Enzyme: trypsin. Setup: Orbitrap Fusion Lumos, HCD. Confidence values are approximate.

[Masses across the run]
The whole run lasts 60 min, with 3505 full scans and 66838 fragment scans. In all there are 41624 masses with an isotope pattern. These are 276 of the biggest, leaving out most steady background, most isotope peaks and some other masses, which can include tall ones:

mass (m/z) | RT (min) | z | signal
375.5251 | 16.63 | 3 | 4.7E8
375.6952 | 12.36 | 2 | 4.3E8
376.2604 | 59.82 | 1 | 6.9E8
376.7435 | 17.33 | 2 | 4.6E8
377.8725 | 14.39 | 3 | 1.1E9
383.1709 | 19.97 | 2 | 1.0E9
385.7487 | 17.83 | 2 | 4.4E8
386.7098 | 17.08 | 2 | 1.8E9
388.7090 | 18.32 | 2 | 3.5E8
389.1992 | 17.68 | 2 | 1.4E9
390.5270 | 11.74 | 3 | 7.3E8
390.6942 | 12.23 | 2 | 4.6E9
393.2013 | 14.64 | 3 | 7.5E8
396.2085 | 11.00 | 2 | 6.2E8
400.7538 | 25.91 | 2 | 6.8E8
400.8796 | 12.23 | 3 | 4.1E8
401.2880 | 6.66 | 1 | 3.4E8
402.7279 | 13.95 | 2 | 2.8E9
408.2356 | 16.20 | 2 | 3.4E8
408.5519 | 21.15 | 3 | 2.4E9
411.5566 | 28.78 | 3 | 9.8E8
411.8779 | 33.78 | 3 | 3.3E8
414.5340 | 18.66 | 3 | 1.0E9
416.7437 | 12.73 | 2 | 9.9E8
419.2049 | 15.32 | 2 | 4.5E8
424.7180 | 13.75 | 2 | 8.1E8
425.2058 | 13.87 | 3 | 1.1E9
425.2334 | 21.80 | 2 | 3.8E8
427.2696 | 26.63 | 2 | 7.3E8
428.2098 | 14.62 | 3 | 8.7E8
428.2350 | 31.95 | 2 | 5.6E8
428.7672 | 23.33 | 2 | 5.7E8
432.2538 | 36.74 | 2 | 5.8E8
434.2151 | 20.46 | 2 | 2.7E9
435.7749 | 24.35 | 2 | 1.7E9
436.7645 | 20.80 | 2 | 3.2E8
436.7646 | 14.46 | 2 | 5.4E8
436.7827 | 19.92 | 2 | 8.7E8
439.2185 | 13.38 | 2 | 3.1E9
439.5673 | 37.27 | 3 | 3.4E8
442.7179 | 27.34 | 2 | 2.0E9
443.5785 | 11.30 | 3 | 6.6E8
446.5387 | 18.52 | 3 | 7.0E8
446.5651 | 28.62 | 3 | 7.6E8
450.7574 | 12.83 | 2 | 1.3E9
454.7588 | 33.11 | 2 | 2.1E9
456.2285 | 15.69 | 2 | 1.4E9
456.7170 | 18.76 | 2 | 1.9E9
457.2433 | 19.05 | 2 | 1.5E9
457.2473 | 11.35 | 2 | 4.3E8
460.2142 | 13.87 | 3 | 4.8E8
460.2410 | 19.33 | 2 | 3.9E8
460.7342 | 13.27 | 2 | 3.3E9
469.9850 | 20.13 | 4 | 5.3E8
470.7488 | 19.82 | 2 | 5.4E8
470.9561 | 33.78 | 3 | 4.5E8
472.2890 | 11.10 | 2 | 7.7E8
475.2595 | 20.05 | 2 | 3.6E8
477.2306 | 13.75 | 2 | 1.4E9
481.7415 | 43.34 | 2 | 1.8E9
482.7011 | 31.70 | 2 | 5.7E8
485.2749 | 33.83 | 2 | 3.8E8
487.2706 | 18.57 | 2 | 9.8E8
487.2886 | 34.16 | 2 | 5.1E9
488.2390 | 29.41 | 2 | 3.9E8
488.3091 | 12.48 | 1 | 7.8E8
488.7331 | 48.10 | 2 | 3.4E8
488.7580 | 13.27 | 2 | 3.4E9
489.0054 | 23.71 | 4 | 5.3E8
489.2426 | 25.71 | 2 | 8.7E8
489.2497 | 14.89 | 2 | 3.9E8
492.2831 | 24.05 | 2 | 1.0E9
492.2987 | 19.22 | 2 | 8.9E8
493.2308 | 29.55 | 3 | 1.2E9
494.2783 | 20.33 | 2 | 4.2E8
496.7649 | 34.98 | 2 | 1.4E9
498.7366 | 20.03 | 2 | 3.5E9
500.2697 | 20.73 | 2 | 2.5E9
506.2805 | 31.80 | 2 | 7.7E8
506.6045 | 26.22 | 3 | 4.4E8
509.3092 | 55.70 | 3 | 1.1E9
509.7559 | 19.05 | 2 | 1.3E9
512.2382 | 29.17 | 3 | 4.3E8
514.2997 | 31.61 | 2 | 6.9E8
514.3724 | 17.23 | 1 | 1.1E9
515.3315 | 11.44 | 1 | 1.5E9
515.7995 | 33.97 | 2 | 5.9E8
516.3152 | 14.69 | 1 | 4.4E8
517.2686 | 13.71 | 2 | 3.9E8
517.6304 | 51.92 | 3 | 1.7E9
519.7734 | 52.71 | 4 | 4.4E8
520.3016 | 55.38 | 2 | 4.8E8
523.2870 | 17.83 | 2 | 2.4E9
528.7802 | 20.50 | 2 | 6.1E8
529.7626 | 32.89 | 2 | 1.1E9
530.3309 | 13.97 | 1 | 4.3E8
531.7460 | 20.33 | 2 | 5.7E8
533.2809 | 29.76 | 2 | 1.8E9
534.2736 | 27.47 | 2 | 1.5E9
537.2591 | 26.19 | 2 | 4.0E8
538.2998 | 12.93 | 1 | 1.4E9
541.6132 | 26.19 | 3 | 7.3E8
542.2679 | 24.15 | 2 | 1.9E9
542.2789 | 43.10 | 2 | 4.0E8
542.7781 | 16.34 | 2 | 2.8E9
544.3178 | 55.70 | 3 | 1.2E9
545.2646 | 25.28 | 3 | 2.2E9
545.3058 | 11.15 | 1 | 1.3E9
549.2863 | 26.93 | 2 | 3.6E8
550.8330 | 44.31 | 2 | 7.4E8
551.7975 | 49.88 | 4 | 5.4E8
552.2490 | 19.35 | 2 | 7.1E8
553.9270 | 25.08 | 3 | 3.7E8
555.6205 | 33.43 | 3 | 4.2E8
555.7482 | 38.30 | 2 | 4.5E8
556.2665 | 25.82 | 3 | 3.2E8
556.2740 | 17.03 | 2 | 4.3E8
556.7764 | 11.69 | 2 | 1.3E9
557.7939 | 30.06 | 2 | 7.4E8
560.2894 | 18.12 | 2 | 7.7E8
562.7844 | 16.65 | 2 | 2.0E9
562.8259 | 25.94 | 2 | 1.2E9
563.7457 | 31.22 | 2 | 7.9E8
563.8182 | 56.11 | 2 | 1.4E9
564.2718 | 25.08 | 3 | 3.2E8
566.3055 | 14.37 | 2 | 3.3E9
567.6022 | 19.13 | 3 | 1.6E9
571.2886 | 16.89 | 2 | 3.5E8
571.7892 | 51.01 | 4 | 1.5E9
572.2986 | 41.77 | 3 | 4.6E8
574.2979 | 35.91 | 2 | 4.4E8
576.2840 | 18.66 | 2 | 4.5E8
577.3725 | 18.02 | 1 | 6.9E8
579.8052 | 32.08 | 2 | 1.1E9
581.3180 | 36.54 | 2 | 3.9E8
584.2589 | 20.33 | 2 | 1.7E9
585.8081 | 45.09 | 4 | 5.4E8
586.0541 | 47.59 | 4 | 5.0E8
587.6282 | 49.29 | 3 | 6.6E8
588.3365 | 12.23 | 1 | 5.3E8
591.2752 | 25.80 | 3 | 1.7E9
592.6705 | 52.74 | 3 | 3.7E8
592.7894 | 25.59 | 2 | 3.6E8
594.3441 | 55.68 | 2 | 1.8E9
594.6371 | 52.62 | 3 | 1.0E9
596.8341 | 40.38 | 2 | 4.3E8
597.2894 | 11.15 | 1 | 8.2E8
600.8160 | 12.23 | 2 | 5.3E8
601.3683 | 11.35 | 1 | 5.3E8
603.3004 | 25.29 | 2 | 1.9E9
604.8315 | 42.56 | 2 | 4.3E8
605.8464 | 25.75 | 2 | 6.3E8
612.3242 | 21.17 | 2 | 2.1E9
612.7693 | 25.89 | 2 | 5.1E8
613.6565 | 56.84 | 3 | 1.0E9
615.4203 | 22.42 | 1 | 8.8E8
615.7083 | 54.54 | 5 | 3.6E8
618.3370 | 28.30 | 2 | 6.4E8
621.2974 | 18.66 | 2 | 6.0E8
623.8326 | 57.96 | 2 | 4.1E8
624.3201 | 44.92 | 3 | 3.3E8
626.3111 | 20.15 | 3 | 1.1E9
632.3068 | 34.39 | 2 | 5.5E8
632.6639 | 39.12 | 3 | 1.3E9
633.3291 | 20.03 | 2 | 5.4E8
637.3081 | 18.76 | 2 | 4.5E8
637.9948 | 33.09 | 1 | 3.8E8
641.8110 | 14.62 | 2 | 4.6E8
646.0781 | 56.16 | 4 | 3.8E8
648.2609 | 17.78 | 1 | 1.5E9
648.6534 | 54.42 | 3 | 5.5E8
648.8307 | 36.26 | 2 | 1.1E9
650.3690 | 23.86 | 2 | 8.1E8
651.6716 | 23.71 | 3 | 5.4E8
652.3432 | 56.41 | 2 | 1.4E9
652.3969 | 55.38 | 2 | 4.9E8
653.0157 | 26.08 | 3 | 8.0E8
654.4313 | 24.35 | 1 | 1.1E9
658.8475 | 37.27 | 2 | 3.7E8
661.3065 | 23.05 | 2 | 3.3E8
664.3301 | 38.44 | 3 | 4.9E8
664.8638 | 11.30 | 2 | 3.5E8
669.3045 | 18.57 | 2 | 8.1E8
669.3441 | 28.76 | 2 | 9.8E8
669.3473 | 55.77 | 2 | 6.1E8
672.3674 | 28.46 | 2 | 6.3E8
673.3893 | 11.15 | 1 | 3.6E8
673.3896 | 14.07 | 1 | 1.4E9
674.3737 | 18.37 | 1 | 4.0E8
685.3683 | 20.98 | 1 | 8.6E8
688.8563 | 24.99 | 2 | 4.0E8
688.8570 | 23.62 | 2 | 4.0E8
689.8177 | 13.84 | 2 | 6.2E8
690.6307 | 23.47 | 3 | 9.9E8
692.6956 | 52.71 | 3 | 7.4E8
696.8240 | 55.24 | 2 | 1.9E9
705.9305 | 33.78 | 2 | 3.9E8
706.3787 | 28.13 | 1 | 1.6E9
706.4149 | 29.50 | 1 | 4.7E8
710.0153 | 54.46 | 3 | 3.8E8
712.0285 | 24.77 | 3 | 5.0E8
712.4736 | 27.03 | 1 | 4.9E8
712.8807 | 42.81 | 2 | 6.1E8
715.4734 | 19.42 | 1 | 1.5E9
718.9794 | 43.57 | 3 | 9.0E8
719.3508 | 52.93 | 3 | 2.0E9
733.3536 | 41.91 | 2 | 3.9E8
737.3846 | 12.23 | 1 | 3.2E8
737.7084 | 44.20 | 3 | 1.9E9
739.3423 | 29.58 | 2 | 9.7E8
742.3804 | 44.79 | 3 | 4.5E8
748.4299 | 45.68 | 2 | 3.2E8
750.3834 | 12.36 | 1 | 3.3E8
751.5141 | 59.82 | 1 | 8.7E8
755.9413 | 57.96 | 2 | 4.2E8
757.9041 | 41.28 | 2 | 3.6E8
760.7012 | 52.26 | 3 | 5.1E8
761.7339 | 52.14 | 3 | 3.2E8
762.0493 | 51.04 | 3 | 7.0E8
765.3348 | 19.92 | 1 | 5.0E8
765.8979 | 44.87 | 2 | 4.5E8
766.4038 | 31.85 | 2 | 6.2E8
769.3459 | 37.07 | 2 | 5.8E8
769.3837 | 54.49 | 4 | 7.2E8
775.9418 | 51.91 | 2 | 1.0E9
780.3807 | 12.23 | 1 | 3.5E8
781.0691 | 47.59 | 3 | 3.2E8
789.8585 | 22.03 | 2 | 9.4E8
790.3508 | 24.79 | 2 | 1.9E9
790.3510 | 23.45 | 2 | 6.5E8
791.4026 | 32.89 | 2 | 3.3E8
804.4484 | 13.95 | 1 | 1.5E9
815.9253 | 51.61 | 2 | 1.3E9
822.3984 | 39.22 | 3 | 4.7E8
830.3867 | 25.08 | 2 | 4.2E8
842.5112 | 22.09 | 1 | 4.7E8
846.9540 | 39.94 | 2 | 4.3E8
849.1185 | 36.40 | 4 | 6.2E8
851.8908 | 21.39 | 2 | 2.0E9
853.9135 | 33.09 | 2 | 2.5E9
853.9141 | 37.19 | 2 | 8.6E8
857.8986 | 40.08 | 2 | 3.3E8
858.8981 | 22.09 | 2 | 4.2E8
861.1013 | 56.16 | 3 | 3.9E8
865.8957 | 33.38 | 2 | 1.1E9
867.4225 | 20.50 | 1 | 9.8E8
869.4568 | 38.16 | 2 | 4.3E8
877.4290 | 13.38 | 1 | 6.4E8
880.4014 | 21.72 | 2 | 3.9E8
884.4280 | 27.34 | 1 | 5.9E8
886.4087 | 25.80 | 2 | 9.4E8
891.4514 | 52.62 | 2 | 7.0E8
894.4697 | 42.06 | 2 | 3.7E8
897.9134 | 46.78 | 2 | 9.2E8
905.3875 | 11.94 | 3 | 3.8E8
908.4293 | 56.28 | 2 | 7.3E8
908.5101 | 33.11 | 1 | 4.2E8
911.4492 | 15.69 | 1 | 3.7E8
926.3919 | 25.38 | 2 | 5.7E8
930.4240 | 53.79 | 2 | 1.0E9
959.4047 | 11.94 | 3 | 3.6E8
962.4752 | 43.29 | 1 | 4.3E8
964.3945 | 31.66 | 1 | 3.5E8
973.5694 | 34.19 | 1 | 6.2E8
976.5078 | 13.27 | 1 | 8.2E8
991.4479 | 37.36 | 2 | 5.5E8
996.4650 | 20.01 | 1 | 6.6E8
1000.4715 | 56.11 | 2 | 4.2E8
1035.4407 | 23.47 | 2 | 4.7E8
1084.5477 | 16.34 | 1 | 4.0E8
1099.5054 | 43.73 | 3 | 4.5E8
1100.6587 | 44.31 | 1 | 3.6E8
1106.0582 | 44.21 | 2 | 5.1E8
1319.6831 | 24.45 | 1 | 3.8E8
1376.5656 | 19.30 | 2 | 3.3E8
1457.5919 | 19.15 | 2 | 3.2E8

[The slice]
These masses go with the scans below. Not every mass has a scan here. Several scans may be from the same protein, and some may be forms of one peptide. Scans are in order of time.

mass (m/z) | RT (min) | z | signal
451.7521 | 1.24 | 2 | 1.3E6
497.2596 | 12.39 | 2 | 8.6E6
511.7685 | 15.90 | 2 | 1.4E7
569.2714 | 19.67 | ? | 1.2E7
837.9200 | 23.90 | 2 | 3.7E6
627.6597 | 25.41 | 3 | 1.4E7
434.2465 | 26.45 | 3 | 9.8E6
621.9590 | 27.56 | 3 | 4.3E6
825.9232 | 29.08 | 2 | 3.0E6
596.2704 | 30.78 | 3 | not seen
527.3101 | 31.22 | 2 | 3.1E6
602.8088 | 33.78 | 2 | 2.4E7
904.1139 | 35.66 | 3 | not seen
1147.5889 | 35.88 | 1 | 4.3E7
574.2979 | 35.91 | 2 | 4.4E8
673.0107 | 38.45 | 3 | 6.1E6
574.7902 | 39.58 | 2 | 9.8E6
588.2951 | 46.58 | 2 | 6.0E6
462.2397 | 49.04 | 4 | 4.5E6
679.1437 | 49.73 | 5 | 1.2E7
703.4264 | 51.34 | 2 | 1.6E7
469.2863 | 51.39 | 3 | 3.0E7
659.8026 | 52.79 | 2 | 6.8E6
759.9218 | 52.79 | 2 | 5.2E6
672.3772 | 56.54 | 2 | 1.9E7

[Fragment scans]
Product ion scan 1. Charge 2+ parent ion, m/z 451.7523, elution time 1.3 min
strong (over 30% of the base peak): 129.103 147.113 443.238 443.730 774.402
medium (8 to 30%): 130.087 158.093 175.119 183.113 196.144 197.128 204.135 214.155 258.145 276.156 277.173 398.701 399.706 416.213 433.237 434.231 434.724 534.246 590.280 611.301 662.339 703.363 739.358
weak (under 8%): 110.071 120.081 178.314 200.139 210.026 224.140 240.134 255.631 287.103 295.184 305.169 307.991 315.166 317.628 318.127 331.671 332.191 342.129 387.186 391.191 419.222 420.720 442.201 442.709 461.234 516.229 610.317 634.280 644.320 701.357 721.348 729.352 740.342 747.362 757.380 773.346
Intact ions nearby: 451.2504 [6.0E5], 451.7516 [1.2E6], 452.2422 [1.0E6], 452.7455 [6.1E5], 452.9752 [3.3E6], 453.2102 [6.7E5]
Leading candidate: KAIEEQGK (very high)
Matched peaks: 147.113 y1 | 204.135 y2 | 332.191 y3 | 461.234 y4 | 590.280 y5 | 703.363 y6 | 774.402 y7 | 200.139 b2 | 129.103 y1-H2O | 130.087 y1-NH3 | 315.166 y3-NH3 | 757.380 y7-NH3 | 183.113 b2-NH3 | 739.358 b7-NH3 | 443.238 prec-NH3^2

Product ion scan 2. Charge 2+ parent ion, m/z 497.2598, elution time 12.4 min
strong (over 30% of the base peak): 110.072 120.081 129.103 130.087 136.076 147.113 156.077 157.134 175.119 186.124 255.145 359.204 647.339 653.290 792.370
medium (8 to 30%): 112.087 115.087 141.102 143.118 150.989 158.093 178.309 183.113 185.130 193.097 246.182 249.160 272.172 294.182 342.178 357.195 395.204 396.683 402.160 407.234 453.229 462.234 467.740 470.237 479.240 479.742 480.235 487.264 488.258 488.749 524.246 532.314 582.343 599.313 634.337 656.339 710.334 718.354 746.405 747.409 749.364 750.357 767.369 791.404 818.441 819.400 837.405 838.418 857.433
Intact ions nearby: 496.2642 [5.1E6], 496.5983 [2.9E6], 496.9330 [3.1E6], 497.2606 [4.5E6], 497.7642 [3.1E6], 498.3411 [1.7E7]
Leading candidate: ALREEGYR (very high)
Matched peaks: 175.119 y1 | 395.204 y3 | 524.246 y4 | 653.290 y5 | 185.130 b2 | 599.313 b5 | 656.339 b6 | 819.400 b7 | 158.093 y1-NH3 | 792.370 y6-NH3 | 396.683 y6-NH3^2 | 453.229 y7-NH3^2 | 157.134 a2 | 791.404 a7 | 488.258 prec-H2O^2 | 488.749 prec-NH3^2 | 112.087 imm(R-NH3) | 136.076 imm(Y)

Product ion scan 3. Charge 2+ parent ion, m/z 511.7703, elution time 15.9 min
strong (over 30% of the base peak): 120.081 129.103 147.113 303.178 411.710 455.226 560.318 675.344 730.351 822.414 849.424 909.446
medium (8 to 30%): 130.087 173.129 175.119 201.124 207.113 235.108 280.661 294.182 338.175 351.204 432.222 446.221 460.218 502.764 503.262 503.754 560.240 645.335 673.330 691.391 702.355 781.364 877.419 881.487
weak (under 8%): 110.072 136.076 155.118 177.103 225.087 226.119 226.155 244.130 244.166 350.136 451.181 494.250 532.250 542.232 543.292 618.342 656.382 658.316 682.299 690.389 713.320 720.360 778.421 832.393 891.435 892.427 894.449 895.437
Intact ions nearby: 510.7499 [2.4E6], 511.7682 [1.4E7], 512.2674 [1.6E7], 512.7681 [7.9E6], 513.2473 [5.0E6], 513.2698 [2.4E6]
Leading candidate: no reliable match

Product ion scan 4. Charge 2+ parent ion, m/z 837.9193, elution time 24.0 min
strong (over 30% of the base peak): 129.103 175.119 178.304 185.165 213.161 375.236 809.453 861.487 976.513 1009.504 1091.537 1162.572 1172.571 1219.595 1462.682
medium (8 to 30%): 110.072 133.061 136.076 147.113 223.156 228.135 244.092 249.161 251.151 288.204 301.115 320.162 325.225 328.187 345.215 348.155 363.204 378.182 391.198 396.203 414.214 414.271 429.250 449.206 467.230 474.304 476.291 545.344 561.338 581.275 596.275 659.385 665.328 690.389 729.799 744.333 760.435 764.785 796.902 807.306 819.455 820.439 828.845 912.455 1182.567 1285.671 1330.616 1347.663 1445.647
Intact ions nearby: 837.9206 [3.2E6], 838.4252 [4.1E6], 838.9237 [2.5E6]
Leading candidate: VIDQGADDTTNAVSIR (very high)
Matched peaks: 175.119 y1 | 288.204 y2 | 375.236 y3 | 474.304 y4 | 545.344 y5 | 659.385 y6 | 760.435 y7 | 861.487 y8 | 976.513 y9 | 1091.537 y10 | 1162.572 y11 | 1219.595 y12 | 1347.663 y13 | 1462.682 y14 | 213.161 b2 | 328.187 b3 | 1330.616 y13-NH3 | 665.328 y13-H2O^2 | 1445.647 y14-NH3 | 185.165 a2 | 244.092 int. DQ | 301.115 int. DQG
Probably mixed in: GGIYIYPSTASHPQGK (2+), giving 147.113 y1 | 228.135 b3 | 391.198 b4 | 429.250 y4 | 912.455 y9 | 1009.504 y10 | 1172.571 y11

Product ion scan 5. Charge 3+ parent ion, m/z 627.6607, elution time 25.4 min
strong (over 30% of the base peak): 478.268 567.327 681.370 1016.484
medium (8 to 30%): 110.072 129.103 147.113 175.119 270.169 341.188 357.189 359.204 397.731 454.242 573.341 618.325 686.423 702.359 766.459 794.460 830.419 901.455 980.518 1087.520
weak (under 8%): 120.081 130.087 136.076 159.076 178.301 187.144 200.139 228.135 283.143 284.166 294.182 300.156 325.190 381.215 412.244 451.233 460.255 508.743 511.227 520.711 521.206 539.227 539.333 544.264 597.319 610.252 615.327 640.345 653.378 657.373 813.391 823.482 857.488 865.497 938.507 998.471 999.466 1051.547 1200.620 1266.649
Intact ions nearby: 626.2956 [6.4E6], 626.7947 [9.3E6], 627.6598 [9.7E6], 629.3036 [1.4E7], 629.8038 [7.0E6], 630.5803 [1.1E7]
Leading candidate: RAEPINLADAQSHPSFK (very high)
Matched peaks: 147.113 y1 | 294.182 y2 | 381.215 y3 | 478.268 y4 | 615.327 y5 | 702.359 y6 | 830.419 y7 | 901.455 y8 | 451.233 y8^2 | 1016.484 y9 | 508.743 y9^2 | 1087.520 y10 | 544.264 y10^2 | 357.189 b3 | 454.242 b4 | 567.327 b5 | 284.166 b5^2 | 681.370 b6 | 341.188 b6^2 | 794.460 b7 | 397.731 b7^2 | 865.497 b8 | 980.518 b9 | 1051.547 b10 | 1266.649 b12 | 129.103 y1-H2O | 130.087 y1-NH3 | 460.255 y4-H2O | 597.319 y5-H2O | 813.391 y7-NH3 | 998.471 y9-H2O | 539.333 a5 | 653.378 a6 | 766.459 a7 | 200.139 int. IN-CO | 228.135 int. IN | 300.156 int. LAD | 325.190 int. PIN | 110.072 imm(H) | 120.081 imm(F)
Probably mixed in: ESVDHLTIPSR (2+), giving 175.119 y1 | 359.204 y3 | 573.341 y5 | 686.423 y6 | 823.482 y7 | 938.507 y8

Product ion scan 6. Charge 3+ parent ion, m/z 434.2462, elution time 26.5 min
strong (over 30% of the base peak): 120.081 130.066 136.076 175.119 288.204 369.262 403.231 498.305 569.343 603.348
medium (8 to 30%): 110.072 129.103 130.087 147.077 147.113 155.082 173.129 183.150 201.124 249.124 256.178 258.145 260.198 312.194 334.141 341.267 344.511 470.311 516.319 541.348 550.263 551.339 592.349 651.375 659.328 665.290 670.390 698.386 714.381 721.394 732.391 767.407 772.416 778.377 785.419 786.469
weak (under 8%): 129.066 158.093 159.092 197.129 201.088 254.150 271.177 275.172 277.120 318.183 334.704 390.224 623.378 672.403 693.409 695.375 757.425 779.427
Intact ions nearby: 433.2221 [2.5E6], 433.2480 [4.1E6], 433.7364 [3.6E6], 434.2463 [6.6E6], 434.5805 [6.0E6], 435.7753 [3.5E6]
Leading candidate: RVIEAESLDLR (very high)
Matched peaks: 175.119 y1 | 288.204 y2 | 403.231 y3 | 516.319 y4 | 603.348 y5 | 732.391 y6 | 256.178 b2 | 369.262 b3 | 498.305 b4 | 569.343 b5 | 698.386 b6 | 785.419 b7 | 158.093 y1-NH3 | 271.177 y2-NH3 | 714.381 y6-H2O | 767.407 b7-H2O | 341.267 a3 | 470.311 a4 | 541.348 a5 | 670.390 a6 | 757.425 a7 | 173.129 int. SL-CO | 201.088 int. EA | 201.124 int. SL

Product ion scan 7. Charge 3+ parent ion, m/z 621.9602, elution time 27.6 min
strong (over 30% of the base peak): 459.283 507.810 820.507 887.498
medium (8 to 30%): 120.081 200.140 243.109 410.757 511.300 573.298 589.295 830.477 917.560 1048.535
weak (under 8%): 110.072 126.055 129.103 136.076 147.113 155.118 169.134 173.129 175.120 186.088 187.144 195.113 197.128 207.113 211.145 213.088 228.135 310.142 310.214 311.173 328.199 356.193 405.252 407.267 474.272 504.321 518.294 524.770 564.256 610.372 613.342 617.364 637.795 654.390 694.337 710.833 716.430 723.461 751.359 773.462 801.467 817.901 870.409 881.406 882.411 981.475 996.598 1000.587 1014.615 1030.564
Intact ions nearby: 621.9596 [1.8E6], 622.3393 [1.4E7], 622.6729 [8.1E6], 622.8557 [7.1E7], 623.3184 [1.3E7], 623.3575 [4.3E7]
Leading candidate: FSQNLFEQGSHPTSER (high)
Matched peaks: 175.120 y1 | 589.295 y5 | 870.409 y8 | 564.256 y10^2 | 637.795 y11^2 | 694.337 y12^2 | 751.359 y13^2 | 207.113 a2 | 110.072 imm(H) | 120.081 imm(F)

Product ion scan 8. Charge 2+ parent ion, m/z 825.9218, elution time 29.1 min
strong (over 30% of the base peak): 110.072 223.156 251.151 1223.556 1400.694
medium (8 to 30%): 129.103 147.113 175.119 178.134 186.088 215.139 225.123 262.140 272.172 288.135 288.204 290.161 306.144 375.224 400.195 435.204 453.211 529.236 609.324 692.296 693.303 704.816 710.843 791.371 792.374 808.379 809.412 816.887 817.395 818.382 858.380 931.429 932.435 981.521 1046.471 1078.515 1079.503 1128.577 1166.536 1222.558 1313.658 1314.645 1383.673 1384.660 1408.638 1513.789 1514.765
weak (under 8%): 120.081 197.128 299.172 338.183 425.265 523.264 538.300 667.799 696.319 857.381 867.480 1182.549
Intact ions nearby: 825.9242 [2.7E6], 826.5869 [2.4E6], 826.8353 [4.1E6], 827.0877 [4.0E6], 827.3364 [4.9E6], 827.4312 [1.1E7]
Leading candidate: HISGQFNAELEHIR (very high)
Matched peaks: 175.119 y1 | 288.204 y2 | 425.265 y3 | 867.480 y7 | 981.521 y8 | 1128.577 y9 | 1313.658 y11 | 1400.694 y12 | 1513.789 y13 | 251.151 b2 | 338.183 b3 | 523.264 b5 | 1383.673 y12-NH3 | 223.156 a2 | 186.088 int. GQ | 110.072 imm(H) | 120.081 imm(F)

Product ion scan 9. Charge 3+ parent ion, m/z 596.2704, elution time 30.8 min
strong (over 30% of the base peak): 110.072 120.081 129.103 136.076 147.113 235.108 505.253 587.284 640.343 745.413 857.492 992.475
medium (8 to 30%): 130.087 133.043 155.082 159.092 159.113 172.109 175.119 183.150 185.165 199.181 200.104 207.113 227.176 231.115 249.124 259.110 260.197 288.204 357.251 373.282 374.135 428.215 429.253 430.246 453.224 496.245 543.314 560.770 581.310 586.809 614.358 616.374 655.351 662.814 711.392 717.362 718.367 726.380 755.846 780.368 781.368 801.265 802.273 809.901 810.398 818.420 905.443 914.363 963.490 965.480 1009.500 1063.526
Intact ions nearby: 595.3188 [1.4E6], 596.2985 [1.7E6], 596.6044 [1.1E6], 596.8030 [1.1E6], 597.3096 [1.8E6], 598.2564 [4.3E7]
Leading candidate: EFDAWEPGHHTGTFR (very high)
Matched peaks: 175.119 y1 | 581.310 y5 | 718.367 y6 | 428.215 y7^2 | 1009.500 y9 | 505.253 y9^2 | 662.814 y11^2 | 755.846 y13^2 | 992.475 y9-NH3 | 496.245 y9-H2O^2 | 560.770 y10-H2O^2 | 259.110 b2-H2O | 374.135 b3-H2O | 914.363 b8-H2O | 249.124 a2 | 110.072 imm(H) | 120.081 imm(F) | 159.092 imm(W)

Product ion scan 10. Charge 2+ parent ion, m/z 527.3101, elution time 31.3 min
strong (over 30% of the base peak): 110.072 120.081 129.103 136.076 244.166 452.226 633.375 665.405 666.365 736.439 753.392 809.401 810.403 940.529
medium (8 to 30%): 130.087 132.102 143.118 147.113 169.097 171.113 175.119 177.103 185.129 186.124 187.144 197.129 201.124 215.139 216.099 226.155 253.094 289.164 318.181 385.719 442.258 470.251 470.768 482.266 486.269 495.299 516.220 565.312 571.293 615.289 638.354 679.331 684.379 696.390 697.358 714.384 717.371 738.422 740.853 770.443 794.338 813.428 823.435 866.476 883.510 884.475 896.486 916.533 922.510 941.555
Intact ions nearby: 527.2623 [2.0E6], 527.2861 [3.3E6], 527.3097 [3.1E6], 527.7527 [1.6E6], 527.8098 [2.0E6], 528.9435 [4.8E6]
Leading candidate: LGFAGLK[Carbamidomethyl]YK (moderate)
Matched peaks: 147.113 y1 | 495.299 y3 | 665.405 y5 | 736.439 y6 | 883.510 y7 | 442.258 y7^2 | 940.529 y8 | 470.768 y8^2 | 171.113 b2 | 318.181 b3 | 129.103 y1-H2O | 130.087 y1-NH3 | 866.476 y7-NH3 | 143.118 a2 | 120.081 imm(F) | 136.076 imm(Y)

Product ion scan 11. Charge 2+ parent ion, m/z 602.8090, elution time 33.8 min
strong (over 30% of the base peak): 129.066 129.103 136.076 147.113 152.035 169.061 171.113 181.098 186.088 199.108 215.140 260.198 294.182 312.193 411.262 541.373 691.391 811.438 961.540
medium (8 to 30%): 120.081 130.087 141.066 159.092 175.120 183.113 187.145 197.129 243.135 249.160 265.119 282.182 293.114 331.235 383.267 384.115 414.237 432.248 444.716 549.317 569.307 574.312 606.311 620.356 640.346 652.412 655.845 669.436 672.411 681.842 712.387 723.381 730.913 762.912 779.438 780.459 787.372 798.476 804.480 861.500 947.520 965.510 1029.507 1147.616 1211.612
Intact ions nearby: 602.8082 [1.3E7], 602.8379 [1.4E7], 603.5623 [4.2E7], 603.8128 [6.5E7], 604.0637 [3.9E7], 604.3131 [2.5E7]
Leading candidate: GND[Carbamidomethyl]GIAAFVQR (very low); [Carbamidomethyl]-GNDGIAAFVQR (very low)
The fragments leave the site open.
Matched peaks, assuming the first: 175.120 y1 | 549.317 y4 | 620.356 y5 | 691.391 y6 | 804.480 y7 | 861.500 y8 | 384.115 b4-NH3 | 120.081 imm(F)

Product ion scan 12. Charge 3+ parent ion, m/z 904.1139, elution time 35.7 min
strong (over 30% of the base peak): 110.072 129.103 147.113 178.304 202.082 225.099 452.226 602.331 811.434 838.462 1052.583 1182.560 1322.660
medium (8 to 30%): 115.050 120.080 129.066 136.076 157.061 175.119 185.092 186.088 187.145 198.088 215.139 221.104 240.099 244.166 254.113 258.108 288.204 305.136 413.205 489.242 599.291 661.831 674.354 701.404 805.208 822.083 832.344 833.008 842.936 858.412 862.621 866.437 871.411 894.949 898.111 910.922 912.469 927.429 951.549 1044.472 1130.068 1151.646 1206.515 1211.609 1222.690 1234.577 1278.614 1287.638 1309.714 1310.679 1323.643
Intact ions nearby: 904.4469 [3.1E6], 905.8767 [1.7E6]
Leading candidate: HSQVFSTAE[Carbamidomethyl]DNQSAVTIHVLQGER (low); HSQVFSTAED[Carbamidomethyl]NQSAVTIHVLQGER (very low)
The fragments leave the site open.
Matched peaks, assuming the first: 175.119 y1 | 489.242 y4 | 602.331 y5 | 701.404 y6 | 838.462 y7 | 951.549 y8 | 1052.583 y9 | 1151.646 y10 | 1222.690 y11 | 1309.714 y12 | 1130.068 y20^2 | 225.099 b2 | 452.226 b4 | 599.291 b5 | 858.412 b8 | 1044.472 b9 | 1278.614 y23-NH3^2 | 898.111 prec-H2O^3 | 110.072 imm(H) | 120.080 imm(F)

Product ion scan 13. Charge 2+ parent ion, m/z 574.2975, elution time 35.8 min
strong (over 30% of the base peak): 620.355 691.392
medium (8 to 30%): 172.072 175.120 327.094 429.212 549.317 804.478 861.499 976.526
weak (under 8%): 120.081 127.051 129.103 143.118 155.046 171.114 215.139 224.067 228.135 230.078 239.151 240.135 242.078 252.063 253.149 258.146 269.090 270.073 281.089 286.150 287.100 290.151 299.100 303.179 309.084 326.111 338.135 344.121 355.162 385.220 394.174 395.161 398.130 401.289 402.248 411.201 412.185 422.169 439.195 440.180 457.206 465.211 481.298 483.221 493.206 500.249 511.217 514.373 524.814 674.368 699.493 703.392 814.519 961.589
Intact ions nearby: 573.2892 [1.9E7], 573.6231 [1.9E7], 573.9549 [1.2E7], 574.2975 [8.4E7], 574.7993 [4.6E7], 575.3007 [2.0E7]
Leading candidate: GNDGIAAFVQR (very high)
Matched peaks: 175.120 y1 | 303.179 y2 | 402.248 y3 | 549.317 y4 | 620.355 y5 | 691.392 y6 | 804.478 y7 | 861.499 y8 | 976.526 y9 | 172.072 b2 | 287.100 b3 | 344.121 b4 | 457.206 b5 | 286.150 y2-NH3 | 385.220 y3-NH3 | 674.368 y6-NH3 | 155.046 b2-NH3 | 269.090 b3-H2O | 270.073 b3-NH3 | 326.111 b4-H2O | 327.094 b4-NH3 | 439.195 b5-H2O | 440.180 b5-NH3 | 511.217 b6-NH3 | 429.212 a5 | 143.118 int. GI-CO | 171.114 int. GI | 228.135 int. VQ | 230.078 int. ND | 290.151 int. AAF | 120.081 imm(F)

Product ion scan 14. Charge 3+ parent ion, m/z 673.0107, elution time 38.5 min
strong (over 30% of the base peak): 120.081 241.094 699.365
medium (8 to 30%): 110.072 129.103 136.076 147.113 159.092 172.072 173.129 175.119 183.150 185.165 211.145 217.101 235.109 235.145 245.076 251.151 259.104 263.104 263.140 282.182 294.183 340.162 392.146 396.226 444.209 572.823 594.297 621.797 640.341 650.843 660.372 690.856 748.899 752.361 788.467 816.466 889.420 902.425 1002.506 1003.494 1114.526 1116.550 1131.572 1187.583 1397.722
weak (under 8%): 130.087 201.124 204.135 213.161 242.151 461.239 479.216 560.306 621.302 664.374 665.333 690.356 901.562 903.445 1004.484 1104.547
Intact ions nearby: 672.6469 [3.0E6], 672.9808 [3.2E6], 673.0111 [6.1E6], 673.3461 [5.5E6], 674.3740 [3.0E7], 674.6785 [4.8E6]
Leading candidate: none found

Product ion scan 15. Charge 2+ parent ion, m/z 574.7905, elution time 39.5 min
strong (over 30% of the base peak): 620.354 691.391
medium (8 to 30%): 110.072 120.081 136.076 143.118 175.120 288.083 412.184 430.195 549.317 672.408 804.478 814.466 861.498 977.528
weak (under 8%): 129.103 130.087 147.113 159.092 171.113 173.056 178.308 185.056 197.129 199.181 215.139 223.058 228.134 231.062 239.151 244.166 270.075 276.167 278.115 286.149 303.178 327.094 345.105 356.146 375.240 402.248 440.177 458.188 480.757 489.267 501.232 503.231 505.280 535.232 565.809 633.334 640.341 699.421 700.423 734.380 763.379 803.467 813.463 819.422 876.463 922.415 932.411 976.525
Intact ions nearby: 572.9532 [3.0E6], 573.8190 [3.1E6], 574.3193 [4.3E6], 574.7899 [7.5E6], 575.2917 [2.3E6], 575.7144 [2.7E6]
Compared with scan 13, the neutral mass is about 0.99 Da heavier. Shared peaks include that scan's y2, y3, y4, y5, y6, y7, y8 and y9. Shifted by that mass: scan 13's b2 to 173.056, b3 to 288.083, b4 to 345.105, b5 to 458.188.
Leading candidate: GN[Deamidated]DGIAAFVQR (very high)
Matched peaks: 175.120 y1 | 303.178 y2 | 402.248 y3 | 549.317 y4 | 620.354 y5 | 691.391 y6 | 804.478 y7 | 861.498 y8 | 976.525 y9 | 173.056 b2 | 288.083 b3 | 345.105 b4 | 458.188 b5 | 286.149 y2-NH3 | 270.075 b3-H2O | 327.094 b4-H2O | 440.177 b5-H2O | 430.195 a5 | 143.118 int. GI-CO | 171.113 int. GI | 228.134 int. VQ | 231.062 int. N[Deamidated]D | 120.081 imm(F)

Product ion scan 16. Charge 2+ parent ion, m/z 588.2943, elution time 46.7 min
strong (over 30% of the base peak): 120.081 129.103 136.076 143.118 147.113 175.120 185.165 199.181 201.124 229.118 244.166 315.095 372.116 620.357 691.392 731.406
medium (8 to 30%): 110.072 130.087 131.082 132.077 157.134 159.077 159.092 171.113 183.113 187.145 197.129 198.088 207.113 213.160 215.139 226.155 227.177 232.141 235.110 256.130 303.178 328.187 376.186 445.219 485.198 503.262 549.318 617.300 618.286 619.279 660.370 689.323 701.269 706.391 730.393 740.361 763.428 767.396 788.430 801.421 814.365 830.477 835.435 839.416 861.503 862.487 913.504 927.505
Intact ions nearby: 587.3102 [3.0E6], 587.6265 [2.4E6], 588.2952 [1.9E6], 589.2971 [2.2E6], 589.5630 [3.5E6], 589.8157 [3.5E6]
Against scan 13, the neutral mass is about 27.99 Da heavier. Shared peaks include scan 13's y1, y2, y4, y5, y6 and y8. Shifted by that mass: scan 13's b3 to 315.095, b4 to 372.116, b5 to 485.198.
Leading candidate: [Formyl]-GNDGIAAFVQR (high)
Matched peaks: 175.120 y1 | 303.178 y2 | 549.318 y4 | 620.357 y5 | 691.392 y6 | 861.503 y8 | 315.095 b3 | 372.116 b4 | 485.198 b5 | 120.081 imm(F)

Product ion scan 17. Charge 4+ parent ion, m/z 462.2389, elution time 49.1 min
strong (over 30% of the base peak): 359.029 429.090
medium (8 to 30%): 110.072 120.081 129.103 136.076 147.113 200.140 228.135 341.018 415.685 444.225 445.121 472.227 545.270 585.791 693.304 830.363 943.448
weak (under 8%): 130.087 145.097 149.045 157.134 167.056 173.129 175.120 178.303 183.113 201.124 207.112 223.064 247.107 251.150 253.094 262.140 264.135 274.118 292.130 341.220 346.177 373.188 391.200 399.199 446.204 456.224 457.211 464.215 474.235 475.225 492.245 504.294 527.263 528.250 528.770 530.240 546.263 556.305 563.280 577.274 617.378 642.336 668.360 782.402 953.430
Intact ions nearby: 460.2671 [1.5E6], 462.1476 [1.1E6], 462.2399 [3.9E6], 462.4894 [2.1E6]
Leading candidate: QYVTALNIIHYMHDK (very high)
Matched peaks: 147.113 y1 | 262.140 y2 | 399.199 y3 | 530.240 y4 | 693.304 y5 | 830.363 y6 | 415.685 y6^2 | 943.448 y7 | 472.227 y7^2 | 528.770 y8^2 | 585.791 y9^2 | 642.336 y10^2 | 292.130 b2 | 391.200 b3 | 492.245 b4 | 563.280 b5 | 129.103 y1-H2O | 130.087 y1-NH3 | 577.274 y9-NH3^2 | 274.118 b2-H2O | 373.188 b3-H2O | 474.235 b4-H2O | 545.270 b5-H2O | 264.135 a2 | 341.220 int. LNI | 110.072 imm(H) | 136.076 imm(Y)

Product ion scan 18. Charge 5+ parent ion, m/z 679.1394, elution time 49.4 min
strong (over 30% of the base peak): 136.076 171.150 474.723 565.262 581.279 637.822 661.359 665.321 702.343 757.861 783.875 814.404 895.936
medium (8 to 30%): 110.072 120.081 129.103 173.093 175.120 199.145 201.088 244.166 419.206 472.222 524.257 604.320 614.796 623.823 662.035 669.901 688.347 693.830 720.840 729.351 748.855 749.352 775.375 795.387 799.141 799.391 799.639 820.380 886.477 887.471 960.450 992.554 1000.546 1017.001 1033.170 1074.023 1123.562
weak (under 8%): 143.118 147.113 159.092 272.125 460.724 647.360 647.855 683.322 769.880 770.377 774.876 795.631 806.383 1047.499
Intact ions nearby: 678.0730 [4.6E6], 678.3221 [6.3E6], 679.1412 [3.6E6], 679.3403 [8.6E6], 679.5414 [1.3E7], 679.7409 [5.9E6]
Leading candidate: not identified

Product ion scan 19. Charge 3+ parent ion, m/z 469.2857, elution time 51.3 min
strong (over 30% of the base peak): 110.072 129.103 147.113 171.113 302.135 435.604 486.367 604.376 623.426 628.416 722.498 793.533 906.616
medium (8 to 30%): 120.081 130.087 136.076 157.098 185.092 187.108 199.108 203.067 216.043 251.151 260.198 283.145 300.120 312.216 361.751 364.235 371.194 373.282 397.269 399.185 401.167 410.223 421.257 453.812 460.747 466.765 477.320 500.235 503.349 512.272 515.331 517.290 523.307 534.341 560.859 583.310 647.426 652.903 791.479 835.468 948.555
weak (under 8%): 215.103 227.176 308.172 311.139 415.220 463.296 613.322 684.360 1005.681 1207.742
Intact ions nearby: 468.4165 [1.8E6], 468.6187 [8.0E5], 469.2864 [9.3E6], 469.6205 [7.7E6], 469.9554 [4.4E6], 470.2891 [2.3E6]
Leading candidate: TPSDVLAVHLLLK (very high)
Matched peaks: 147.113 y1 | 260.198 y2 | 373.282 y3 | 486.367 y4 | 623.426 y5 | 312.216 y5^2 | 722.498 y6 | 361.751 y6^2 | 793.533 y7 | 397.269 y7^2 | 906.616 y8 | 453.812 y8^2 | 1005.681 y9 | 503.349 y9^2 | 560.859 y10^2 | 1207.742 y11 | 604.376 y11^2 | 652.903 y12^2 | 435.604 y12^3 | 199.108 b2 | 401.167 b4 | 500.235 b5 | 613.322 b6 | 684.360 b7 | 460.747 b9^2 | 517.290 b10^2 | 129.103 y1-H2O | 130.087 y1-NH3 | 171.113 a2 | 157.098 int. PS-CO | 185.092 int. PS | 187.108 int. DV-CO | 203.067 int. SD | 215.103 int. DV | 227.176 int. LL | 251.151 int. HL | 300.120 int. PSD | 302.135 int. SDV | 308.172 int. AVH | 364.235 int. HLL | 415.220 int. SDVL | 421.257 int. LAVH | 477.320 int. HLLL | 512.272 int. PSDVL | 583.310 int. PSDVLA | 110.072 imm(H)

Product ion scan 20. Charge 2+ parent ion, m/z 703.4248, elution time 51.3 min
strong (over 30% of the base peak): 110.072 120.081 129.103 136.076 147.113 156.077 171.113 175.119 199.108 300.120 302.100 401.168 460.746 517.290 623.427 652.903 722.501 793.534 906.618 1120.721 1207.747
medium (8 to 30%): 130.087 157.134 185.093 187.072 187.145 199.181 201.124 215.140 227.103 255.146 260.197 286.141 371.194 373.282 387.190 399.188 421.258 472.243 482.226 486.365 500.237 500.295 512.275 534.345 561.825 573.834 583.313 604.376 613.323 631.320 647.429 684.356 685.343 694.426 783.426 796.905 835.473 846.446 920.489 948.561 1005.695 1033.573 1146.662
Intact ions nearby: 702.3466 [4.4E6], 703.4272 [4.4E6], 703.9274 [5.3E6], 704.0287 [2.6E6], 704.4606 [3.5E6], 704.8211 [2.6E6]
Same neutral mass as scan 19, at another charge and at about the same time. Shared peaks include scan 19's y5, y6, y7, y8, y9, y11, y11^2 and y12^2.
Leading candidate: TPSDVLAVHLLLK (very high)
Matched peaks: 147.113 y1 | 260.197 y2 | 373.282 y3 | 486.365 y4 | 623.427 y5 | 722.501 y6 | 793.534 y7 | 906.618 y8 | 1005.695 y9 | 1120.721 y10 | 1207.747 y11 | 604.376 y11^2 | 652.903 y12^2 | 199.108 b2 | 286.141 b3 | 401.168 b4 | 500.237 b5 | 613.323 b6 | 684.356 b7 | 783.426 b8 | 920.489 b9 | 460.746 b9^2 | 1033.573 b10 | 517.290 b10^2 | 1146.662 b11 | 573.834 b11^2 | 129.103 y1-H2O | 130.087 y1-NH3 | 482.226 b5-H2O | 171.113 a2 | 472.243 a5 | 694.426 prec-H2O^2 | 185.093 int. PS | 300.120 int. PSD | 399.188 int. PSDV | 421.258 int. LAVH | 512.275 int. PSDVL | 583.313 int. PSDVLA | 110.072 imm(H)

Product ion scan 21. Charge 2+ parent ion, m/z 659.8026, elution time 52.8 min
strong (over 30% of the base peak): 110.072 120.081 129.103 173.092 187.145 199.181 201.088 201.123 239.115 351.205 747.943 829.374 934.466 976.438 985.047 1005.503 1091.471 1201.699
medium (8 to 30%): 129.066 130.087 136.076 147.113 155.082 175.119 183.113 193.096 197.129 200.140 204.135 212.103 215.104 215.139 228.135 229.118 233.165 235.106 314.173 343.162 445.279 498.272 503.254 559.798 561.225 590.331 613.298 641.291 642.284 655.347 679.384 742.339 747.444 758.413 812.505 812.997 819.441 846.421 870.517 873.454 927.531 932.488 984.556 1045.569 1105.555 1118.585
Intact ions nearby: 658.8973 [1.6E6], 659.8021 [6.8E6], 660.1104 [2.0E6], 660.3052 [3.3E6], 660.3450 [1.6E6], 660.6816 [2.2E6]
Leading candidate: GAVDFSQ[Deamidated]DFFGK (very high)
Matched peaks: 147.113 y1 | 204.135 y2 | 351.205 y3 | 498.272 y4 | 613.298 y5 | 742.339 y6 | 829.374 y7 | 976.438 y8 | 1091.471 y9 | 129.066 b2 | 228.135 b3 | 343.162 b4 | 129.103 y1-H2O | 130.087 y1-NH3 | 200.140 a3 | 120.081 imm(F)

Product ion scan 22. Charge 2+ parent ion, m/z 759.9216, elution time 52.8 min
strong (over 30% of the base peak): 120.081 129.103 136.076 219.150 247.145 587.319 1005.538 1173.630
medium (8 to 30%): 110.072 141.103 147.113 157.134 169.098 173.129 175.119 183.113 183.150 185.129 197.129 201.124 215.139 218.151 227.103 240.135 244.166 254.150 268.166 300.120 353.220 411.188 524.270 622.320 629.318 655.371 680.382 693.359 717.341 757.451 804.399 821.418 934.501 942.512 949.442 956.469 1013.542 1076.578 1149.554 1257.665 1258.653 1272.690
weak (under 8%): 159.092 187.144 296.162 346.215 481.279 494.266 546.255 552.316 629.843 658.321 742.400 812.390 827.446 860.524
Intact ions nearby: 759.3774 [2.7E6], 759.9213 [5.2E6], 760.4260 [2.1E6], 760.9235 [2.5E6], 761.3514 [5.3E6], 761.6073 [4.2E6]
Leading candidate: VFVPAALQAQFEAK (very high)
Matched peaks: 147.113 y1 | 218.151 y2 | 494.266 y4 | 622.320 y5 | 693.359 y6 | 821.418 y7 | 934.501 y8 | 1005.538 y9 | 1076.578 y10 | 1173.630 y11 | 587.319 y11^2 | 1272.690 y12 | 247.145 b2 | 346.215 b3 | 129.103 y1-H2O | 201.124 y2-NH3 | 219.150 a2 | 141.103 int. PA-CO | 157.134 int. AL-CO | 169.098 int. PA | 185.129 int. AL | 197.129 int. VP | 240.135 int. PAA | 268.166 int. VPA | 353.220 int. PAAL | 481.279 int. PAALQ | 552.316 int. PAALQA | 120.081 imm(F)

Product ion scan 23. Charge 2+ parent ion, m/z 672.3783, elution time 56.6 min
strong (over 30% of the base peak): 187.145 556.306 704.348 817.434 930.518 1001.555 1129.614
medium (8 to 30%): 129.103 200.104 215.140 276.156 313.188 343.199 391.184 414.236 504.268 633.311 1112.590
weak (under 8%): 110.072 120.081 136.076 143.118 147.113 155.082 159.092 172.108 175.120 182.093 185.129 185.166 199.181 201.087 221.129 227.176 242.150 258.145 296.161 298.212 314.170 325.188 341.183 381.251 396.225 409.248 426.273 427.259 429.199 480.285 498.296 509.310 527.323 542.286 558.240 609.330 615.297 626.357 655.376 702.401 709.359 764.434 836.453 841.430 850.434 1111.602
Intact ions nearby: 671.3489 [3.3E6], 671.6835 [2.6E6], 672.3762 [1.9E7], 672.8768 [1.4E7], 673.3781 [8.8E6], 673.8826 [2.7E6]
Leading candidate: TIQALIAEIDEK (very high)
Matched peaks: 147.113 y1 | 276.156 y2 | 391.184 y3 | 504.268 y4 | 633.311 y5 | 704.348 y6 | 817.434 y7 | 930.518 y8 | 1001.555 y9 | 1129.614 y10 | 215.140 b2 | 343.199 b3 | 414.236 b4 | 527.323 b5 | 129.103 y1-H2O | 258.145 y2-H2O | 615.297 y5-H2O | 1111.602 y10-H2O | 1112.590 y10-NH3 | 556.306 y10-H2O^2 | 325.188 b3-H2O | 396.225 b4-H2O | 509.310 b5-H2O | 187.145 a2 | 172.108 int. QA-CO | 185.129 int. AL | 199.181 int. LI-CO | 200.104 int. QA | 201.087 int. AE | 227.176 int. LI | 242.150 int. IQ | 296.161 int. IAE-H2O | 298.212 int. ALI | 313.188 int. IQA | 314.170 int. IAE | 426.273 int. IQAL | 427.259 int. LIAE | 429.199 int. AEID

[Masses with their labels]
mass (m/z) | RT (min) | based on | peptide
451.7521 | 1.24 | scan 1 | KAIEEQGK
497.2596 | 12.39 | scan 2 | ALREEGYR
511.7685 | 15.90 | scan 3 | unknown
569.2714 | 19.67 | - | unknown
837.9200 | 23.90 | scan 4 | VIDQGADDTTNAVSIR
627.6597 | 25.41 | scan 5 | RAEPINLADAQSHPSFK
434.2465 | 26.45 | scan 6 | RVIEAESLDLR
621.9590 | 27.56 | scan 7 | FSQNLFEQGSHPTSER
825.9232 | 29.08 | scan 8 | HISGQFNAELEHIR
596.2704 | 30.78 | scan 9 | EFDAWEPGHHTGTFR
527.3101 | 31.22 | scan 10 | LGFAGLK[Carbamidomethyl]YK (uncertain)
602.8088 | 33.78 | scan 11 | GND[Carbamidomethyl]GIAAFVQR (only a guess)
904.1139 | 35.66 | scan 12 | HSQVFSTAE[Carbamidomethyl]DNQSAVTIHVLQGER (uncertain)
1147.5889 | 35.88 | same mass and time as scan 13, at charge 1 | GNDGIAAFVQR
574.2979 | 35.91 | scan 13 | GNDGIAAFVQR
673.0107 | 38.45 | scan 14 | unknown
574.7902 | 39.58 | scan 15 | GN[Deamidated]DGIAAFVQR
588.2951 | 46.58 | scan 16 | [Formyl]-GNDGIAAFVQR
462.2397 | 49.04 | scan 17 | QYVTALNIIHYMHDK
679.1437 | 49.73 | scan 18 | unknown
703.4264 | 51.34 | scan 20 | TPSDVLAVHLLLK
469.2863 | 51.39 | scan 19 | TPSDVLAVHLLLK
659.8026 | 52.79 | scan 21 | GAVDFSQ[Deamidated]DFFGK
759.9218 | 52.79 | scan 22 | VFVPAALQAQFEAK
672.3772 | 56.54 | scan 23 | TIQALIAEIDEK